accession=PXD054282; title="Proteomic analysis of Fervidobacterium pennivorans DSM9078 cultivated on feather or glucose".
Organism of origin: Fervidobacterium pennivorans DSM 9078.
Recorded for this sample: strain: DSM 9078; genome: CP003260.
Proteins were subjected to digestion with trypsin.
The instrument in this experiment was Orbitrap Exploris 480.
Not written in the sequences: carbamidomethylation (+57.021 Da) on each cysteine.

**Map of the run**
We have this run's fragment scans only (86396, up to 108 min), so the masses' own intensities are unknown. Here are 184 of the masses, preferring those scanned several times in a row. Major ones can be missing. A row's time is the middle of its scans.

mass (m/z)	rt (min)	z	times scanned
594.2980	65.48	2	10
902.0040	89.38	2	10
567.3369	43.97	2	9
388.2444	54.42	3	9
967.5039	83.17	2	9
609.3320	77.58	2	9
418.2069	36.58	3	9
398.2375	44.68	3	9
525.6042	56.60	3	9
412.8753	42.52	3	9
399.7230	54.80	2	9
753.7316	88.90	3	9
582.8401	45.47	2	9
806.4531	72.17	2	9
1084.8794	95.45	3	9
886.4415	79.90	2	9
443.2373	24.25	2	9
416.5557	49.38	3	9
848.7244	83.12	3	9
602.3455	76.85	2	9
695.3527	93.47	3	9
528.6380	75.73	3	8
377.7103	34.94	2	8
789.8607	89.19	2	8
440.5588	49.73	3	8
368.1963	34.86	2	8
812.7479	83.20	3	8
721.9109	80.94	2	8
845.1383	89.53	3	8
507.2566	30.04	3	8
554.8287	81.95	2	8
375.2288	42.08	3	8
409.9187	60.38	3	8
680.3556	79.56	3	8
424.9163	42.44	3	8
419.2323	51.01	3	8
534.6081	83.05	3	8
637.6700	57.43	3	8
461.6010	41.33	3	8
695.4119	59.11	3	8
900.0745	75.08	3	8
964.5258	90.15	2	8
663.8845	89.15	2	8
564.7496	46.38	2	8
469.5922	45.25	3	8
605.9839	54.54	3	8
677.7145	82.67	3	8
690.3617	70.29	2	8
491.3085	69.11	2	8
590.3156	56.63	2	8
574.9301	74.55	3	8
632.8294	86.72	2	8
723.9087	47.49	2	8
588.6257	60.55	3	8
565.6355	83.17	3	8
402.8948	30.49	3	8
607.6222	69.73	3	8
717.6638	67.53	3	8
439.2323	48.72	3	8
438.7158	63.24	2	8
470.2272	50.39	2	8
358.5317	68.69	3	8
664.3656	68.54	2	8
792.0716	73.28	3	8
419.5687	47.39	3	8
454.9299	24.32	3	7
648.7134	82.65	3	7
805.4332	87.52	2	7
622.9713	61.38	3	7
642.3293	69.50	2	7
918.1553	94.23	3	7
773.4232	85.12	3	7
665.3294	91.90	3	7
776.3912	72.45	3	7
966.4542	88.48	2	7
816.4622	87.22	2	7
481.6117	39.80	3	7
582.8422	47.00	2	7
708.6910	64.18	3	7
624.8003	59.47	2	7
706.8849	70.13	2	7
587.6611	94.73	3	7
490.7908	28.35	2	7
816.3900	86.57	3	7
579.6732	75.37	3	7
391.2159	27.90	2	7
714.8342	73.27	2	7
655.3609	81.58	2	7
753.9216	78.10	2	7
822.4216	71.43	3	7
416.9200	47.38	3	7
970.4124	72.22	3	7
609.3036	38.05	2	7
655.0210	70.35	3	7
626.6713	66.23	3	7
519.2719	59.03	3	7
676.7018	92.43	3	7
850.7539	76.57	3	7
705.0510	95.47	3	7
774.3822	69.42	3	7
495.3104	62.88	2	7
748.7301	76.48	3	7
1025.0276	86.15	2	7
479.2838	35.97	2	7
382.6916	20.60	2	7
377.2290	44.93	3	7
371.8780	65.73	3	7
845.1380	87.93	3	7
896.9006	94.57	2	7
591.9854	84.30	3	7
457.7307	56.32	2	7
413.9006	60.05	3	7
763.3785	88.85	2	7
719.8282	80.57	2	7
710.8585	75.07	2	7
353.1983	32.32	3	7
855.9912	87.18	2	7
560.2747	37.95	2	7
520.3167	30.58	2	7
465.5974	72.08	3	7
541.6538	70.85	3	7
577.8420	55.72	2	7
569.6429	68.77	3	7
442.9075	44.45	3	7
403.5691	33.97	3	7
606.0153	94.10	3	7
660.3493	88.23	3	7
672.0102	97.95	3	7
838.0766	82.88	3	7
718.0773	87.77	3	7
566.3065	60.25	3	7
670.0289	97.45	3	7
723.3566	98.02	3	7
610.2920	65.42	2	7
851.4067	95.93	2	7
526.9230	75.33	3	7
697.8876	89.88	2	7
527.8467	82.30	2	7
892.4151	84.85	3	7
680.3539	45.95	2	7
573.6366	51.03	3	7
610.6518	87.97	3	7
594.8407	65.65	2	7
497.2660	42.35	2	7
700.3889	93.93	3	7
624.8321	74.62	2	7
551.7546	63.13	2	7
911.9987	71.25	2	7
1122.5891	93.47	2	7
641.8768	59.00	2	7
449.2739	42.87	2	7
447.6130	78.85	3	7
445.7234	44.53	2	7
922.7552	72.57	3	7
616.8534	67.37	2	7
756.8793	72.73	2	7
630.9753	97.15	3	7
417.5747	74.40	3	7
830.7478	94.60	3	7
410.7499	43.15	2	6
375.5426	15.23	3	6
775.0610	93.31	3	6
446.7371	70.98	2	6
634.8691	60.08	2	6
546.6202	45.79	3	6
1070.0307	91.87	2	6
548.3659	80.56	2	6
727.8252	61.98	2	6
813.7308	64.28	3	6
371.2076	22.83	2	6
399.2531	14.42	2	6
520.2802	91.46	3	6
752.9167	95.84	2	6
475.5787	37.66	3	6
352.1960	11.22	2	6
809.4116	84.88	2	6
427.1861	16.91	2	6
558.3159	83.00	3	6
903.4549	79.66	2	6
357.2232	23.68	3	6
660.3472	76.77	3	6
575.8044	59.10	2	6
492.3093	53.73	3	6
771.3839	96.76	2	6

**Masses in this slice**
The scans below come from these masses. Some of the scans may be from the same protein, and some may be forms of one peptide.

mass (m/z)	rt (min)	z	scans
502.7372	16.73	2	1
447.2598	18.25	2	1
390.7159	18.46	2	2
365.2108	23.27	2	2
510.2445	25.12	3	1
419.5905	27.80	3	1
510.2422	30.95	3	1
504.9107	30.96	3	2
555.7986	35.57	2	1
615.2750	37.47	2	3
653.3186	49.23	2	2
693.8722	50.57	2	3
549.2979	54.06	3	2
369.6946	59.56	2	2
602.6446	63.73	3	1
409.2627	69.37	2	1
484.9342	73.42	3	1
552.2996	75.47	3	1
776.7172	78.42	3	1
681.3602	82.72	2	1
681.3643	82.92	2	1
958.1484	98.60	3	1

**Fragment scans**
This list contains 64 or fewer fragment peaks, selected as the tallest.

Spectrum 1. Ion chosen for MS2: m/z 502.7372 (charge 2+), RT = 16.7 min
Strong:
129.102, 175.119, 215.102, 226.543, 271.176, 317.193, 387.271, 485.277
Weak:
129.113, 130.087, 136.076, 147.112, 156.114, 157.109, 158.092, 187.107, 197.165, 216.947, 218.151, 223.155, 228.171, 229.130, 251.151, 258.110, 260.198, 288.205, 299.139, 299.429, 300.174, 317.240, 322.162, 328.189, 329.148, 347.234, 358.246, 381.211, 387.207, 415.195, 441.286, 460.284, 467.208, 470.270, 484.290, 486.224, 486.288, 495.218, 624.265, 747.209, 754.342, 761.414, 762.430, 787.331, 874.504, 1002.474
Candidate: no confident match

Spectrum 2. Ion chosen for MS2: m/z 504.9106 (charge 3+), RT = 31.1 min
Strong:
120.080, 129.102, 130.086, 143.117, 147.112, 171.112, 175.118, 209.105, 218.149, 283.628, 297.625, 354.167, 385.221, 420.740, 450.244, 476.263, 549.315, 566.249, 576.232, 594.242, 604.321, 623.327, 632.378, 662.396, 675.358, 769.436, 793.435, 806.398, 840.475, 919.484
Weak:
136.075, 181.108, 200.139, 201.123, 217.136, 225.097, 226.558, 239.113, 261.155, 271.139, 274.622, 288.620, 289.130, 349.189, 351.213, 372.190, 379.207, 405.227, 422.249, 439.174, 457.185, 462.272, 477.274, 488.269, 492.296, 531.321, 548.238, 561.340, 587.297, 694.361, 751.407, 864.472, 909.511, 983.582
Candidate: HTMSHIMAQAVMR (prob. 99%)
Source protein: Threonine--tRNA ligase (thrS, H9UC13)
Identified fragments:
y7	806.398
y6	675.358
b5 2+	297.625
b5	594.242
y1	175.118
b5-H2O	576.232
y8	919.484
y5	604.321
b6 2+	354.167
y4	476.263
a5	566.249
b4	457.185
b5-H2O 2+	288.620
b4-H2O	439.174
b2	239.113
y2-NH3	289.130
y3	405.227
y5-NH3	587.297
int AQA	271.139
Apparently also in the isolation window: GLAHAVLMAK (2+, m/z 505.79): y1 147.112, b2 171.112, y2 218.149, y3 349.189, b4 379.207, b5 450.244, y4 462.272, b6 549.315, y5 561.340, y6 632.378, b7 662.396, y7 769.436, b8 793.435, y8 840.475, b9 864.472

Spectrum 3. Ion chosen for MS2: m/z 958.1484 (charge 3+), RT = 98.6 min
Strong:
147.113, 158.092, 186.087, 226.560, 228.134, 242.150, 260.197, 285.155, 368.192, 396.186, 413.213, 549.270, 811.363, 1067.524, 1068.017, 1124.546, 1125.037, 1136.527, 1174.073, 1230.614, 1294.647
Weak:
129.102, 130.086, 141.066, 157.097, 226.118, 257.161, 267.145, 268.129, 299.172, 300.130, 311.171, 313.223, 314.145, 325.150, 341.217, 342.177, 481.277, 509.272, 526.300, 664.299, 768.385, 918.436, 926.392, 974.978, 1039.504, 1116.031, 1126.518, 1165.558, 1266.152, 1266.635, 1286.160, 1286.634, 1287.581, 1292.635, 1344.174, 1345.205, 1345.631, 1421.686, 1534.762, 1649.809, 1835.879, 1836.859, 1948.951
Candidate: NAVGALVNGQLWDLERPIDFDCELK (prob. 99%)
Source protein: Threonine--tRNA ligase (thrS, H9UC13)
Identified fragments:
b2	186.087
y18 2+ 13C	1125.037
b3	285.155
a2	158.092
y22 2+	1294.647
y18 2+	1124.546
y19 2+	1174.073
y17 2+ 13C	1068.017
y4	549.270
y6	811.363
b5	413.213
int QL	242.150
y17 2+	1067.524
y20 2+	1230.614
int AVG	228.134
y2	260.197
b5-NH3	396.186
y1	147.113
y9	1136.527
int VGAL	341.217
b4	342.177
y1-H2O	129.102
y12	1534.762
b3-NH3	268.129
y14 2+	918.436
int NGQ	300.130
y14	1835.879
y7	926.392
b6	526.300
b6-NH3	509.272
y15 2+	974.978
y10	1292.635
b3-H2O	267.145
int GQL	299.172
y18-NH3 2+	1116.031
y21 2+	1266.152
b4-NH3	325.150
y1-NH3	130.086
int VG	157.097
y11	1421.686
y15	1948.951
y23 2+	1344.174
a3	257.161
y19-NH3 2+	1165.558
y5	664.299

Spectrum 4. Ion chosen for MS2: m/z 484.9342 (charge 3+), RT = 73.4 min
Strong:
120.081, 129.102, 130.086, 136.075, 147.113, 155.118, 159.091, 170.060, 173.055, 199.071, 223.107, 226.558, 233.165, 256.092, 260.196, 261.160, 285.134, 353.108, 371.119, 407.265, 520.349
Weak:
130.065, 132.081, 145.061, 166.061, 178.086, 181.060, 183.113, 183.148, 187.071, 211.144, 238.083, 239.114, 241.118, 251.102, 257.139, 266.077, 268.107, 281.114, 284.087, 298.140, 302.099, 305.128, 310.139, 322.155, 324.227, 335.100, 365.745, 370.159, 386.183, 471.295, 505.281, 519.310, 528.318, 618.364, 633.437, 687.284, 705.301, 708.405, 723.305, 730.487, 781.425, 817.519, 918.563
Candidate: SYFHTSPLIFIK (prob. 99%)
Source protein: Magnesium transporter MgtE (Ferpe_0047, H9U9L6)
Identified fragments:
a2	223.107
imm. F	120.081
imm. Y	136.075
y1	147.113
int FH	285.134
y1-H2O	129.102
y2	260.196
y3	407.265
int IF-CO	233.165
y4	520.349
y1-NH3	130.086
int IF	261.160
b6-H2O	705.301
y8	918.563
y6	730.487
int PL	211.144
int PL-CO	183.148
b6	723.305
b2	251.102
int FH-CO	257.139
y9-H2O 2+	519.310
int PLIF	471.295
y5	633.437
int PLI	324.227
y9 2+	528.318
y6 2+	365.745
y7	817.519
int FHT	386.183
int HT	239.114

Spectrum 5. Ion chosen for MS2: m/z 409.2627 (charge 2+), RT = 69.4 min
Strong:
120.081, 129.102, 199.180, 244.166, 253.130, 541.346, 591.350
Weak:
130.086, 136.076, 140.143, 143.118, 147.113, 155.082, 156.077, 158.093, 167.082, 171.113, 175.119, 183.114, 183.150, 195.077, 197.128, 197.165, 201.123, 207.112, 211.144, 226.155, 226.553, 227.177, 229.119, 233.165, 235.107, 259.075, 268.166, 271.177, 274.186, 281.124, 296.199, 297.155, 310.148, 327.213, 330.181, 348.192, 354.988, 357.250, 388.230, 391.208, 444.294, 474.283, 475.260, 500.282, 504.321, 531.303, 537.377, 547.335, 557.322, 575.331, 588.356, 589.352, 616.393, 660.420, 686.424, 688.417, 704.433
Candidate: LLSFLPK (prob. 99%)
Source protein: Magnesium transporter MgtE (Ferpe_0047, H9U9L6)
Identified fragments:
y2	244.166
a2	199.180
y5	591.350
y1-H2O	129.102
imm. F	120.081
y1	147.113
y6	704.433
int SF	235.107
y2-H2O	226.155
b2	227.177
int LS	201.123
int LSF-H2O	330.181
y3	357.250
int LSF	348.192
int SF-CO	207.112
y1-NH3	130.086
b3-H2O	296.199
y6-H2O	686.424
int LP	211.144
int LP-CO	183.150
int LS-H2O	183.114
y4	504.321
Apparently also in the isolation window: RLGFTLPGIVR (3+, m/z 410.26): y1 175.119, y2 274.186, b3 327.213, y4 444.294, b4 474.283, y5 541.346, b5 575.331, b6 688.417

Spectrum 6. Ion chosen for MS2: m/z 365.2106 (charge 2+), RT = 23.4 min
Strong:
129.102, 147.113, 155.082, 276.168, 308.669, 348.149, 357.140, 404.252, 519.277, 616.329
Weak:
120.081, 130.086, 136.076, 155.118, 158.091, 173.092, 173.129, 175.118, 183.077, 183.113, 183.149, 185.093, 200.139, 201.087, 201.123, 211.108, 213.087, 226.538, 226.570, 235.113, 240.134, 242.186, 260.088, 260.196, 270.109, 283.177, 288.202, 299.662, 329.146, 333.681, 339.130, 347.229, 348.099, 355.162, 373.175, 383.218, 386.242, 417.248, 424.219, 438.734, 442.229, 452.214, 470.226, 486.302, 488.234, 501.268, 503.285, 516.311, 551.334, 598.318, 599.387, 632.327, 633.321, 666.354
Candidate: LPDGSIK (prob. 98%)
Source protein: Threonine--tRNA ligase (thrS, H9UC13)
Identified fragments:
y6 2+	308.669
y6	616.329
y5	519.277
y1-H2O	129.102
y4	404.252
y1	147.113
int PDGS	357.140
y1-NH3	130.086
int SI-H2O	183.113
b5-H2O	452.214
a5	442.229
a2	183.149
y2	260.196
int PDG	270.109
b5	470.226
y6-H2O	598.318
int PD	213.087
int DGS	260.088
int SI	201.123
int PD-CO	185.093
y3	347.229
y6-H2O 2+	299.662
y4-H2O	386.242
y5-H2O	501.268
int SI-CO	173.129
y2-H2O	242.186

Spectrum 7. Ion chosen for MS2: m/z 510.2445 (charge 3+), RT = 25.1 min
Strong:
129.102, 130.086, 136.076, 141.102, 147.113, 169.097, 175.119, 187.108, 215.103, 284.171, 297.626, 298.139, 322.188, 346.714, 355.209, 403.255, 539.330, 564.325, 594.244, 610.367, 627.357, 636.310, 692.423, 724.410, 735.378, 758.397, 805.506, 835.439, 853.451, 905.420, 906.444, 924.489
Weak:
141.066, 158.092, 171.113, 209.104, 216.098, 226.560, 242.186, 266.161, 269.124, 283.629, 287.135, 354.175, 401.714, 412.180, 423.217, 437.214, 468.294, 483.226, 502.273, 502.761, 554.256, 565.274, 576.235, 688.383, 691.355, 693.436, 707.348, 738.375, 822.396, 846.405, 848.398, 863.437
Against scan 2, the neutral mass is about 16.00 Da heavier. The peaks in common include that scan's b5, b5 2+ and y1. Shifted by that mass: that scan's y6 to 691.355, y7 to 822.396.
Candidate: HTMSHIMAQAVM(+15.99)R (prob. 80%); or HTMSHIM(+15.99)AQAVMR (prob. 10%)
Source protein: Threonine--tRNA ligase (thrS, H9UC13)
Identified fragments (top candidate):
y1	175.119
y7-CH4SO	758.397
y6-CH4SO	627.357
b5 2+	297.626
b5	594.244
y1-NH3	158.092
b5-H2O	576.235
y6	691.355
y7	822.396

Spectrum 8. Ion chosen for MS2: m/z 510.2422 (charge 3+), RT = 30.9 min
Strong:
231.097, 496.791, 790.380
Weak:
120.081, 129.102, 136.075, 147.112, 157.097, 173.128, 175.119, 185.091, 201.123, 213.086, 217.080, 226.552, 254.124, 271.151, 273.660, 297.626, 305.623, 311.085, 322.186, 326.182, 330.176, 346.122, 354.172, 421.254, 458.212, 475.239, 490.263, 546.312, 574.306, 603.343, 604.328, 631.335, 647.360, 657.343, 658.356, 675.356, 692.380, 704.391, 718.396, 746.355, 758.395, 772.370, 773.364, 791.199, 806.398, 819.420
Relative to scan 2, the neutral mass is about 15.99 Da heavier. Recurring here: that scan's y1, y5, y6 and y7. Shifted by that mass, divided by the ion's charge: scan 2's b5 2+ to 305.623.
Candidate: HTM(+15.99)SHIMAQAVMR (prob. 60%); or HTMSHIM(+15.99)AQAVMR (prob. 30%)
Source protein: Threonine--tRNA ligase (thrS, H9UC13)
Identified fragments (top candidate):
y6	675.356
y1	175.119
y7	806.398
y5	604.328
b5 2+	305.623

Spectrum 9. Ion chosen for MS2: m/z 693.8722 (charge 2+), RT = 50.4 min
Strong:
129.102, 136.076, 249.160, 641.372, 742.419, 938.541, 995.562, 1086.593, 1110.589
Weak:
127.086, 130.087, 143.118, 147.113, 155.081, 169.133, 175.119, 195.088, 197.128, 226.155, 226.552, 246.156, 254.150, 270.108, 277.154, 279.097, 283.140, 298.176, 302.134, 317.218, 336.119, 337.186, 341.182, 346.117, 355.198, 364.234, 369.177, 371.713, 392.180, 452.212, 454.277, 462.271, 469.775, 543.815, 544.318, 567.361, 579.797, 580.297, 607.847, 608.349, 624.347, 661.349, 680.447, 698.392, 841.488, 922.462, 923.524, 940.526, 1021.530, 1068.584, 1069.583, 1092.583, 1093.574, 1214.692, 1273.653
Candidate: IYDGPVTPGQIAR (prob. 99%)
Source protein: Threonine--tRNA ligase (thrS, H9UC13)
Identified fragments:
y6	641.372
y11	1110.589
imm. Y	136.076
y10	995.562
a2	249.160
y7	742.419
y9	938.541
b2	277.154
y8	841.488
y1	175.119
int PV-CO	169.133
y12	1273.653
int YDG	336.119
int GP	155.081
int PV	197.128
b3	392.180
y6-NH3	624.347
y5	544.318
int PVT	298.176
int GPV	254.150
int YD	279.097
y2	246.156
y11-H2O	1092.583
y9 2+	469.775
int DGP	270.108
int GPVT	355.198
int DGPV	369.177
int PGQ	283.140
y7 2+	371.713
int GP-CO	127.086

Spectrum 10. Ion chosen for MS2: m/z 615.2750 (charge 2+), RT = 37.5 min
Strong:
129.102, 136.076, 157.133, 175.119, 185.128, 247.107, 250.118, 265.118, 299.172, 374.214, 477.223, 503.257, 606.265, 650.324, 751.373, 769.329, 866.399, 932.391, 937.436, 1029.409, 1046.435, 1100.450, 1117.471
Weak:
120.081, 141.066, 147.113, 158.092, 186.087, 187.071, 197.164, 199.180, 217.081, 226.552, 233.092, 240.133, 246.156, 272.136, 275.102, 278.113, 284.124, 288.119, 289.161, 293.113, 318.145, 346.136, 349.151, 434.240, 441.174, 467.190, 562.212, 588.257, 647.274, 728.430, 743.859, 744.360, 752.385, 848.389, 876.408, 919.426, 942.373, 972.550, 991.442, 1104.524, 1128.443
Candidate: no reliable match

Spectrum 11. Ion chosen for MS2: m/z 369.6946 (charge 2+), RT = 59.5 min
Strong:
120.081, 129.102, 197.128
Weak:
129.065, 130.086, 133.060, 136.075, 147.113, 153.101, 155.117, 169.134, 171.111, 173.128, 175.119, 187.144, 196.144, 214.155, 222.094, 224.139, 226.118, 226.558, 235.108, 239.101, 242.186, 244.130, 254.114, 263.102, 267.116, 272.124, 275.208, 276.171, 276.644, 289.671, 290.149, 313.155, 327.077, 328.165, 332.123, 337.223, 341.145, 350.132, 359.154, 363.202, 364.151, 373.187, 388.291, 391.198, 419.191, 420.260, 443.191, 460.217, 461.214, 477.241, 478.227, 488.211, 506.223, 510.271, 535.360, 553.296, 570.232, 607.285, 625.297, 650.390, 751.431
Candidate: no confident match

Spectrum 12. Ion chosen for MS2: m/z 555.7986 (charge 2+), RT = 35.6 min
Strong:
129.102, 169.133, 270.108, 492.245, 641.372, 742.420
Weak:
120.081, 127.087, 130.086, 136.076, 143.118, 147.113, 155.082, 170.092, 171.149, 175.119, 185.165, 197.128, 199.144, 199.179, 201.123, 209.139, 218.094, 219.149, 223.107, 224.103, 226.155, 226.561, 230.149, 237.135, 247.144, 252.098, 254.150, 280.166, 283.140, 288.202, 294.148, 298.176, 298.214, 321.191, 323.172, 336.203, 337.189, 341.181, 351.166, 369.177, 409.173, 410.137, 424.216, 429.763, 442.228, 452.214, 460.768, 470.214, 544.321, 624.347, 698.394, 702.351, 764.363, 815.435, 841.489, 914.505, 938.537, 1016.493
Against scan 9, the neutral mass is about 276.15 Da lighter. Shared peaks include scan 9's y1, y5, y6, y7, y8 and y9.
Candidate: DGPVTPGQIAR (prob. 99%)
Source protein: Threonine--tRNA ligase (thrS, H9UC13)
Identified fragments:
y6	641.372
y7	742.420
int PV-CO	169.133
b3	270.108
y8	841.489
y1	175.119
int PV	197.128
a4	341.181
int PVT	298.176
b3-H2O	252.098
int GP	155.082
b5-H2O	452.214
int PVT-H2O	280.166
y5	544.321
int PGQ	283.140
int GPV	254.150
y6 2+	321.191
y6-NH3	624.347
b4	369.177
int GP-CO	127.087
y9-H2O 2+	460.768
y9	938.537
int VT	201.123
b4-H2O	351.166

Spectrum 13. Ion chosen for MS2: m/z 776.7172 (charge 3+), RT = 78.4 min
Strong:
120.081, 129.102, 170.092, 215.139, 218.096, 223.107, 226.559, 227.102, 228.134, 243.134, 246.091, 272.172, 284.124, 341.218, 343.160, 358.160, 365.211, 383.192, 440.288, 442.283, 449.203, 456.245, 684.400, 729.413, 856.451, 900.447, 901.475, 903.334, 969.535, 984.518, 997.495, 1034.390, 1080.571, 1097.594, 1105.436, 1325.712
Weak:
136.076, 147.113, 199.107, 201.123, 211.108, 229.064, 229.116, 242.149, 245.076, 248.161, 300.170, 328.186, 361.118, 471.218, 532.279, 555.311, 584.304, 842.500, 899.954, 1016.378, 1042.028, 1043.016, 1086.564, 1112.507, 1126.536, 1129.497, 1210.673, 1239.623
Candidate: NMDPSDRAELLDELPADVVTK (prob. 90%)
Source protein: Magnesium transporter MgtE (Ferpe_0047, H9U9L6)
Identified fragments:
y7	729.413
y18 2+	984.518
b2	246.091
a2	218.096
y4-NH3 2+	215.139
y1-H2O	129.102
y7 2+	365.211
y19 2+	1042.028
y1	147.113
y2	248.161
b3	361.118
b2-NH3	229.064
y10	1086.564
b10	1129.497
y8	842.500
Apparently also in the isolation window: INDLQLGDIEGIPR (2+, m/z 776.92): b2 228.134, y2 272.172, b3 343.160, b4 456.245, b5 584.304, y6 684.400, y8 856.451, y9 969.535, y10 1097.594, y11 1210.673, y12 1325.712

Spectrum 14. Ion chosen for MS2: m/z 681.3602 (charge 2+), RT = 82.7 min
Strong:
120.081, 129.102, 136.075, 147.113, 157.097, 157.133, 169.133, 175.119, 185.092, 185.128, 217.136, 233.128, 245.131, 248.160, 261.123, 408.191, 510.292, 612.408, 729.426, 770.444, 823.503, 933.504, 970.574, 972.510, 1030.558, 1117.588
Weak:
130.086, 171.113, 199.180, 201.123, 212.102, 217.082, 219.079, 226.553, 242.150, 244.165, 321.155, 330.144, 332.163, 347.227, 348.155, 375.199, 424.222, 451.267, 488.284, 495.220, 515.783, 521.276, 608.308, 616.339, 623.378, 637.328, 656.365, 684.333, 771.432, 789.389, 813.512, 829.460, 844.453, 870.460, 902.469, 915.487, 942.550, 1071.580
Candidate: LMSPYFIYVTK (prob. 99%)
Source protein: Magnesium transporter MgtE (Ferpe_0047, H9U9L6)
Identified fragments:
imm. F	120.081
a2	217.136
imm. Y	136.075
y1-H2O	129.102
b2	245.131
y6	770.444
y1	147.113
y8	1030.558
y7	933.504
y9	1117.588
y4	510.292
y2	248.160
int PYF	408.191
y5	623.378
y8 2+	515.783
y1-NH3	130.086
int SPY	348.155
int PYFIY	684.333
int PYFI	521.276
int SPY-H2O	330.144
int YFI	424.222
b3	332.163
int SPYF	495.220
y3	347.227
y7-H2O	915.487
Apparently also in the isolation window: KGTVLLPNFVGADIQIAER (3+, m/z 681.05): y1 175.119, y3 375.199, y4 488.284, b6 612.408, y5 616.339, y6 729.426, b8 823.503, y7 844.453, b9 970.574, y9 972.510, y10 1071.580

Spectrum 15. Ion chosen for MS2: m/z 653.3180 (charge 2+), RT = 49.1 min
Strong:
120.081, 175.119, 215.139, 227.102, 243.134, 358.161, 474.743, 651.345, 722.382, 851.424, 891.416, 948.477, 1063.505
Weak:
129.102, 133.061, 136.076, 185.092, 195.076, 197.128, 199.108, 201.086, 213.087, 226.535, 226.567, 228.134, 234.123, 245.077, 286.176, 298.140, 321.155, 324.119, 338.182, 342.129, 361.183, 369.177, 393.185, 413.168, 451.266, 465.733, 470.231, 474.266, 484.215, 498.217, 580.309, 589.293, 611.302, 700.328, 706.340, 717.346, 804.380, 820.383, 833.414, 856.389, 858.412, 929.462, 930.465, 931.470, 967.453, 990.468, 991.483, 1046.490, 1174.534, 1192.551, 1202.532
Candidate: LEDPEAAEIYR (prob. 99%)
Source protein: Threonine--tRNA ligase (thrS, H9UC13)
Identified fragments:
y8	948.477
a2	215.139
y6	722.382
y9	1063.505
b2	243.134
y7	851.424
y5	651.345
y8 2+	474.743
y1	175.119
b3	358.161
int PE	227.102
y4	580.309
int PE-CO	199.108
y3	451.266
y10	1192.551
imm. Y	136.076
int DP	213.087
int PEA	298.140
int EDP	342.129
int DP-CO	185.092
int ED	245.077
y2	338.182
y7-H2O	833.414
int PEAAE	498.217
y8-H2O 13C	931.470
y8-H2O	930.465
int PEAA	369.177
y8-H2O 2+	465.733
int DPEA	413.168
int EDP-H2O	324.119
y2-NH3	321.155
int PEAAEI	611.302
y10-H2O	1174.534
int EA	201.086
Apparently also in the isolation window: YKEEGVNFVSSQDIADR (3+, m/z 652.98): y3 361.183, y4 474.266, y5 589.293, b6 706.340, y7 804.380, b7 820.383, y8 891.416, b8 967.453

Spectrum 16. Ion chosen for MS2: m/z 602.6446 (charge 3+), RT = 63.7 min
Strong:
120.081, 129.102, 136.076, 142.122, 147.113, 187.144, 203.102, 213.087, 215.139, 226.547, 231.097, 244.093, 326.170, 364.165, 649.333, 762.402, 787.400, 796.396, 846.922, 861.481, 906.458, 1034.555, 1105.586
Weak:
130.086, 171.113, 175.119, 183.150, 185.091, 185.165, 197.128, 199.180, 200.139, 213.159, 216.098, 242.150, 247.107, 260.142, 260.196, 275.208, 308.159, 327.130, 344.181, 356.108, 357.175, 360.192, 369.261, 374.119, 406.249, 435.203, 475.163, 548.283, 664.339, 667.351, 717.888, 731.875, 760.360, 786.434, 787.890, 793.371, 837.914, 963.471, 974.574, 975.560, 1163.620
Candidate: ITEEDLAKIEEEMKK (prob. 99%)
Source protein: Threonine--tRNA ligase (thrS, H9UC13)
Identified fragments:
y1-H2O	129.102
y14 2+	846.922
a2	187.144
b2	215.139
y1	147.113
y13 2+	796.396
y7	906.458
b3-H2O	326.170
y9	1105.586
y8	1034.555
y12 2+	731.875
y1-NH3	130.086
y2	275.208
b2-H2O	197.128
y6	793.371
b3	344.181
y13-NH3 2+	787.890
int TEED	475.163
y11 2+	667.351
y3	406.249
int EED	374.119
y5	664.339
y14-H2O 2+	837.914
int EED-H2O	356.108
Apparently also in the isolation window: ETIVITLACGK (2+, m/z 602.83): b2 231.097, y3 364.165, y4 435.203, y5 548.283, y6 649.333, y8 861.481, y9 974.574

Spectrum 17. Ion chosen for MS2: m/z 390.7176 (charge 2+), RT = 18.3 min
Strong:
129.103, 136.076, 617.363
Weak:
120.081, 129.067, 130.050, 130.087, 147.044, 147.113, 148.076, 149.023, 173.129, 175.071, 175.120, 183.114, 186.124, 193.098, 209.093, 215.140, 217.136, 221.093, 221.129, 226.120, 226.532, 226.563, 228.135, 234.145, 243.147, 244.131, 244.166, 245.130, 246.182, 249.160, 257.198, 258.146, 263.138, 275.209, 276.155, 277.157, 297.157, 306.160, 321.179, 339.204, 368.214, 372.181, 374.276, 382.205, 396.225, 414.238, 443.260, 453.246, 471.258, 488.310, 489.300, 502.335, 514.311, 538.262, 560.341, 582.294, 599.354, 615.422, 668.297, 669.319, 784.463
Candidate: YGADKVK (prob. 99%)
Source protein: Threonine--tRNA ligase (thrS, H9UC13)
Identified fragments:
imm. Y	136.076
y1-H2O	129.103
y6	617.363
y1	147.113
y1-NH3	130.087
b2	221.093
int DK	244.131
y5	560.341
a2	193.098
y2	246.182
y3	374.276
prec-NH3 2+	382.205
y4	489.300
int GA	129.067
int ADKV	414.238
y6-H2O	599.354

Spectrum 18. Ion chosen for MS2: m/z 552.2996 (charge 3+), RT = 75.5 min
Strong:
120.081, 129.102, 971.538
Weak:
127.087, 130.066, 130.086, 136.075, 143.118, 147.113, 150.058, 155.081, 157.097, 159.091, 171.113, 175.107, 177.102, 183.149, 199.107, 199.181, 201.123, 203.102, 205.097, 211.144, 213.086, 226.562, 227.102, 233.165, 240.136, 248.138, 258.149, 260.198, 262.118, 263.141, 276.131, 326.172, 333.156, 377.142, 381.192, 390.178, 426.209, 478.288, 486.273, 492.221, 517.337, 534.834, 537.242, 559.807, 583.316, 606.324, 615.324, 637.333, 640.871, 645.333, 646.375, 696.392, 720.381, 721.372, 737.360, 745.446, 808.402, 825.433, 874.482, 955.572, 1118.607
Candidate: unidentified

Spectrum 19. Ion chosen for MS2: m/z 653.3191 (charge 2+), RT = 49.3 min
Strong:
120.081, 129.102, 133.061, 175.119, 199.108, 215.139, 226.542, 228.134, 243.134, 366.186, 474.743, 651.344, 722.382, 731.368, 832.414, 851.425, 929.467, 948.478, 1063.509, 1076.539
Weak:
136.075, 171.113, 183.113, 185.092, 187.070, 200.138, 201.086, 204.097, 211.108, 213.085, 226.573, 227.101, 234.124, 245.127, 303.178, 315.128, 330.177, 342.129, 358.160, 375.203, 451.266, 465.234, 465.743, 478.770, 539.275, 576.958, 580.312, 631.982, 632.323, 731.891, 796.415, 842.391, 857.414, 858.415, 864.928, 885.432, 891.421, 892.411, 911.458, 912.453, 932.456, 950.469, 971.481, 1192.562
Same precursor as scan 15 and at about the same time. The peaks in common include that scan's y3, y4, y5, y6, y7, y8, y8 2+ and y9.
Candidate: LEDPEAAEIYR (prob. 99%)
Source protein: Threonine--tRNA ligase (thrS, H9UC13)
Identified fragments:
y8	948.478
a2	215.139
y9	1063.509
y6	722.382
b2	243.134
y1	175.119
y7	851.425
y5	651.344
y8 2+	474.743
b3	358.160
imm. Y	136.075
y4	580.312
int EDP	342.129
y3	451.266
Apparently also in the isolation window: INFPTPTTEQR (2+, m/z 652.33): b2 228.134, y2 303.178, b3 375.203, y6 731.368, y7 832.414, y8 929.467, y9 1076.539

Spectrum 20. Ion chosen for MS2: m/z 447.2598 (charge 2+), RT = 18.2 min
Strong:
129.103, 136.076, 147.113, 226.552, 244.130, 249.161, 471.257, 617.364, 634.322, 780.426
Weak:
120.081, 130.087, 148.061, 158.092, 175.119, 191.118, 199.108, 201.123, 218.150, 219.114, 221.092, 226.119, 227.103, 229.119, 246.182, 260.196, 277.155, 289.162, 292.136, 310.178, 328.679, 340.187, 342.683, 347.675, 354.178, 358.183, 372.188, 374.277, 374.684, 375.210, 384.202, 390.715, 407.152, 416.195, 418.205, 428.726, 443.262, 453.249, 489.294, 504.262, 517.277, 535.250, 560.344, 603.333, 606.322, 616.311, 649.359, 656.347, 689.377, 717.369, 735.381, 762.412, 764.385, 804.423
Compared with scan 17, the neutral mass is about 113.08 Da heavier. The peaks in common include that scan's y1, y2, y3, y5 and y6.
Candidate: IYGADKVK (prob. 99%)
Source protein: Threonine--tRNA ligase (thrS, H9UC13)
Identified fragments:
imm. Y	136.076
y6	617.364
a2	249.161
y1-H2O	129.103
y7	780.426
y1	147.113
int DK	244.130
b2	277.155
y1-NH3	130.087
y3	374.277
int GADK	372.188
y7 2+	390.715
y2	246.182
y5	560.344
y7-H2O	762.412
int YG	221.092

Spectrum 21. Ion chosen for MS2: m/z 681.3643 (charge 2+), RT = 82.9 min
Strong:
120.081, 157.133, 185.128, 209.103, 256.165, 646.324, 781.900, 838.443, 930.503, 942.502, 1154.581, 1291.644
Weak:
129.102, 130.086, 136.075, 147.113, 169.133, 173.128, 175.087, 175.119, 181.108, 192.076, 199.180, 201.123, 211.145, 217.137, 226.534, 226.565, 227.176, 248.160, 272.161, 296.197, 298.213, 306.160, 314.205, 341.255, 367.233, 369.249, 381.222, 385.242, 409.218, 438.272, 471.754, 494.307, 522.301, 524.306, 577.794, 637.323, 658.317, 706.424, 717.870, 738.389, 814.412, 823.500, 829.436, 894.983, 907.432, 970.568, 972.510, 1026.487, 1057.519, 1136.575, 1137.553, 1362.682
Candidate: LMSPYFIYVTK (prob. 60%)
Source protein: Magnesium transporter MgtE (Ferpe_0047, H9U9L6), if the peptide is right
Identified fragments:
imm. F	120.081
y1-H2O	129.102
y2	248.160
y1	147.113
imm. Y	136.075
y1-NH3	130.086
a2	217.137
Apparently also in the isolation window: ALALISIAHPDFRDYLTK (3+, m/z 682.04): b2 185.128, b3 256.165, b4 369.249, y4 524.306, y7 942.502, y9 1154.581, y10 1291.644, y11 1362.682

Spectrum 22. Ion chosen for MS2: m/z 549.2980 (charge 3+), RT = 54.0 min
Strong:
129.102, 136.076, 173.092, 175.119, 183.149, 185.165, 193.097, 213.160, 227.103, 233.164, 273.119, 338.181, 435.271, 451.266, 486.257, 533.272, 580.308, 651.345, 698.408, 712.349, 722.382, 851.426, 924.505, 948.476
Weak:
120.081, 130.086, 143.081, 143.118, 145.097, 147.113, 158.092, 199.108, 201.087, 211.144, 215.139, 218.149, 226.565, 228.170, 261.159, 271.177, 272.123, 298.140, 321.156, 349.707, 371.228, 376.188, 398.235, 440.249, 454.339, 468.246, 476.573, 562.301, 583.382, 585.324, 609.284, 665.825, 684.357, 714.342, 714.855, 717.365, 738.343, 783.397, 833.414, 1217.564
Relative to scan 19, this peptide measures about 340.25 Da heavier. Recurring here: that scan's y1, y3, y4, y5, y6, y7 and y8. Shifted by that mass: scan 19's b2 to 583.382 (b5 here), b3 to 698.408 (b6 here).
Candidate: IVKLEDPEAAEIYR (prob. 99%)
Source protein: Threonine--tRNA ligase (thrS, H9UC13)
Identified fragments:
y1	175.119
y6	722.382
y5	651.345
imm. Y	136.076
y4	580.308
a2	185.165
y3	451.266
b6	698.408
y8	948.476
y7	851.426
int EA-CO	173.092
int KLED	486.257
b2	213.160
int PE	227.103
y2	338.181
b8	924.505
y2-NH3	321.156
y7-H2O	833.414
int PE-CO	199.108
int AA	143.081
y1-NH3	158.092
int EA	201.087
int PEA	298.140
b5	583.382
int EAA	272.123
int KLE	371.228
y12 2+	717.365
int VK	228.170
b4	454.339
b7 2+	398.235
b6 2+	349.707
y4-H2O	562.301

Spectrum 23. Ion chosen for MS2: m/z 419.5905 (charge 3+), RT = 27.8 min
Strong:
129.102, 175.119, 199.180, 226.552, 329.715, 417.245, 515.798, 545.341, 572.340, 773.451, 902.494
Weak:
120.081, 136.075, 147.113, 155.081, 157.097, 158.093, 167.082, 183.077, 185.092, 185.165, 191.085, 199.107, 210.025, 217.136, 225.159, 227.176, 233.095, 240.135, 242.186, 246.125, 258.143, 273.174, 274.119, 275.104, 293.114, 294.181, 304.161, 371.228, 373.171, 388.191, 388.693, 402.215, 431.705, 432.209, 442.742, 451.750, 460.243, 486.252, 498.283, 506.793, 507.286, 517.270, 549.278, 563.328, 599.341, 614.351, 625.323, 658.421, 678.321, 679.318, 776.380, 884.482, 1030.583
Candidate: IIKEDLKIER (prob. 99%)
Source protein: Threonine--tRNA ligase (thrS, H9UC13)
Identified fragments:
y8 2+	515.798
y7	902.494
y1	175.119
a2	199.180
y3	417.245
y6	773.451
y4	545.341
y5 2+	329.715
y9 2+	572.340
y5	658.421
y8-NH3 2+	507.286
int KED	373.171
y2	304.161
int IK	242.186
b5	599.341
y4 2+	273.174
int IKED	486.252
y7 2+	451.750
int KE-H2O	240.135
y7-H2O 2+	442.742
b2	227.176
y8	1030.583
y7-H2O	884.482
y8-H2O 2+	506.793
int IKE	371.228
y1-NH3	158.093
int KE	258.143

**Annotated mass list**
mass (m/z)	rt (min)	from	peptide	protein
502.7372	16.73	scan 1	unknown	-
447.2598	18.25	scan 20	IYGADKVK	thrS
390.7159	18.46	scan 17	YGADKVK	thrS
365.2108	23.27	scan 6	LPDGSIK	thrS
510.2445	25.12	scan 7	HTMSHIMAQAVM(+15.99)R (site uncertain)	thrS
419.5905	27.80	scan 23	IIKEDLKIER	thrS
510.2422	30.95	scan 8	HTM(+15.99)SHIMAQAVMR (site uncertain)	thrS
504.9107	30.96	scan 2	HTMSHIMAQAVMR	thrS
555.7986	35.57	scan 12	DGPVTPGQIAR	thrS
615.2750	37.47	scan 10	unknown	-
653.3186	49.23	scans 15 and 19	LEDPEAAEIYR	thrS
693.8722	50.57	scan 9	IYDGPVTPGQIAR	thrS
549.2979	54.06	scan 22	IVKLEDPEAAEIYR	thrS
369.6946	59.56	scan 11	unknown	-
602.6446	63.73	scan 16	ITEEDLAKIEEEMKK	thrS
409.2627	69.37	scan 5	LLSFLPK	Magnesium transporter MgtE (H9U9L6)
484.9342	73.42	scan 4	SYFHTSPLIFIK	Magnesium transporter MgtE (H9U9L6)
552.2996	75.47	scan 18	unknown	-
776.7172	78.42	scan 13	NMDPSDRAELLDELPADVVTK	Magnesium transporter MgtE (H9U9L6)
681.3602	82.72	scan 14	LMSPYFIYVTK	Magnesium transporter MgtE (H9U9L6)
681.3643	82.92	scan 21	LMSPYFIYVTK (uncertain)	Magnesium transporter MgtE (H9U9L6), if the peptide is right
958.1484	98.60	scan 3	NAVGALVNGQLWDLERPIDFDCELK	thrS

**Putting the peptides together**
- Scans 2, 3, 6, 7, 8, 9, 12, 15, 16, 17, 19, 20, 22 and 23: 11 peptides of Threonine--tRNA ligase (thrS, H9UC13). These scans cover residues 7-26, 35-94 and 116-140 of its 643 residues.
- Scans 4, 5, 13 and 14: 4 peptides of Magnesium transporter MgtE (Ferpe_0047, H9U9L6). These scans cover residues 87-114, 134-144 and 269-280 of its 448 residues. Scan 21 may belong here too.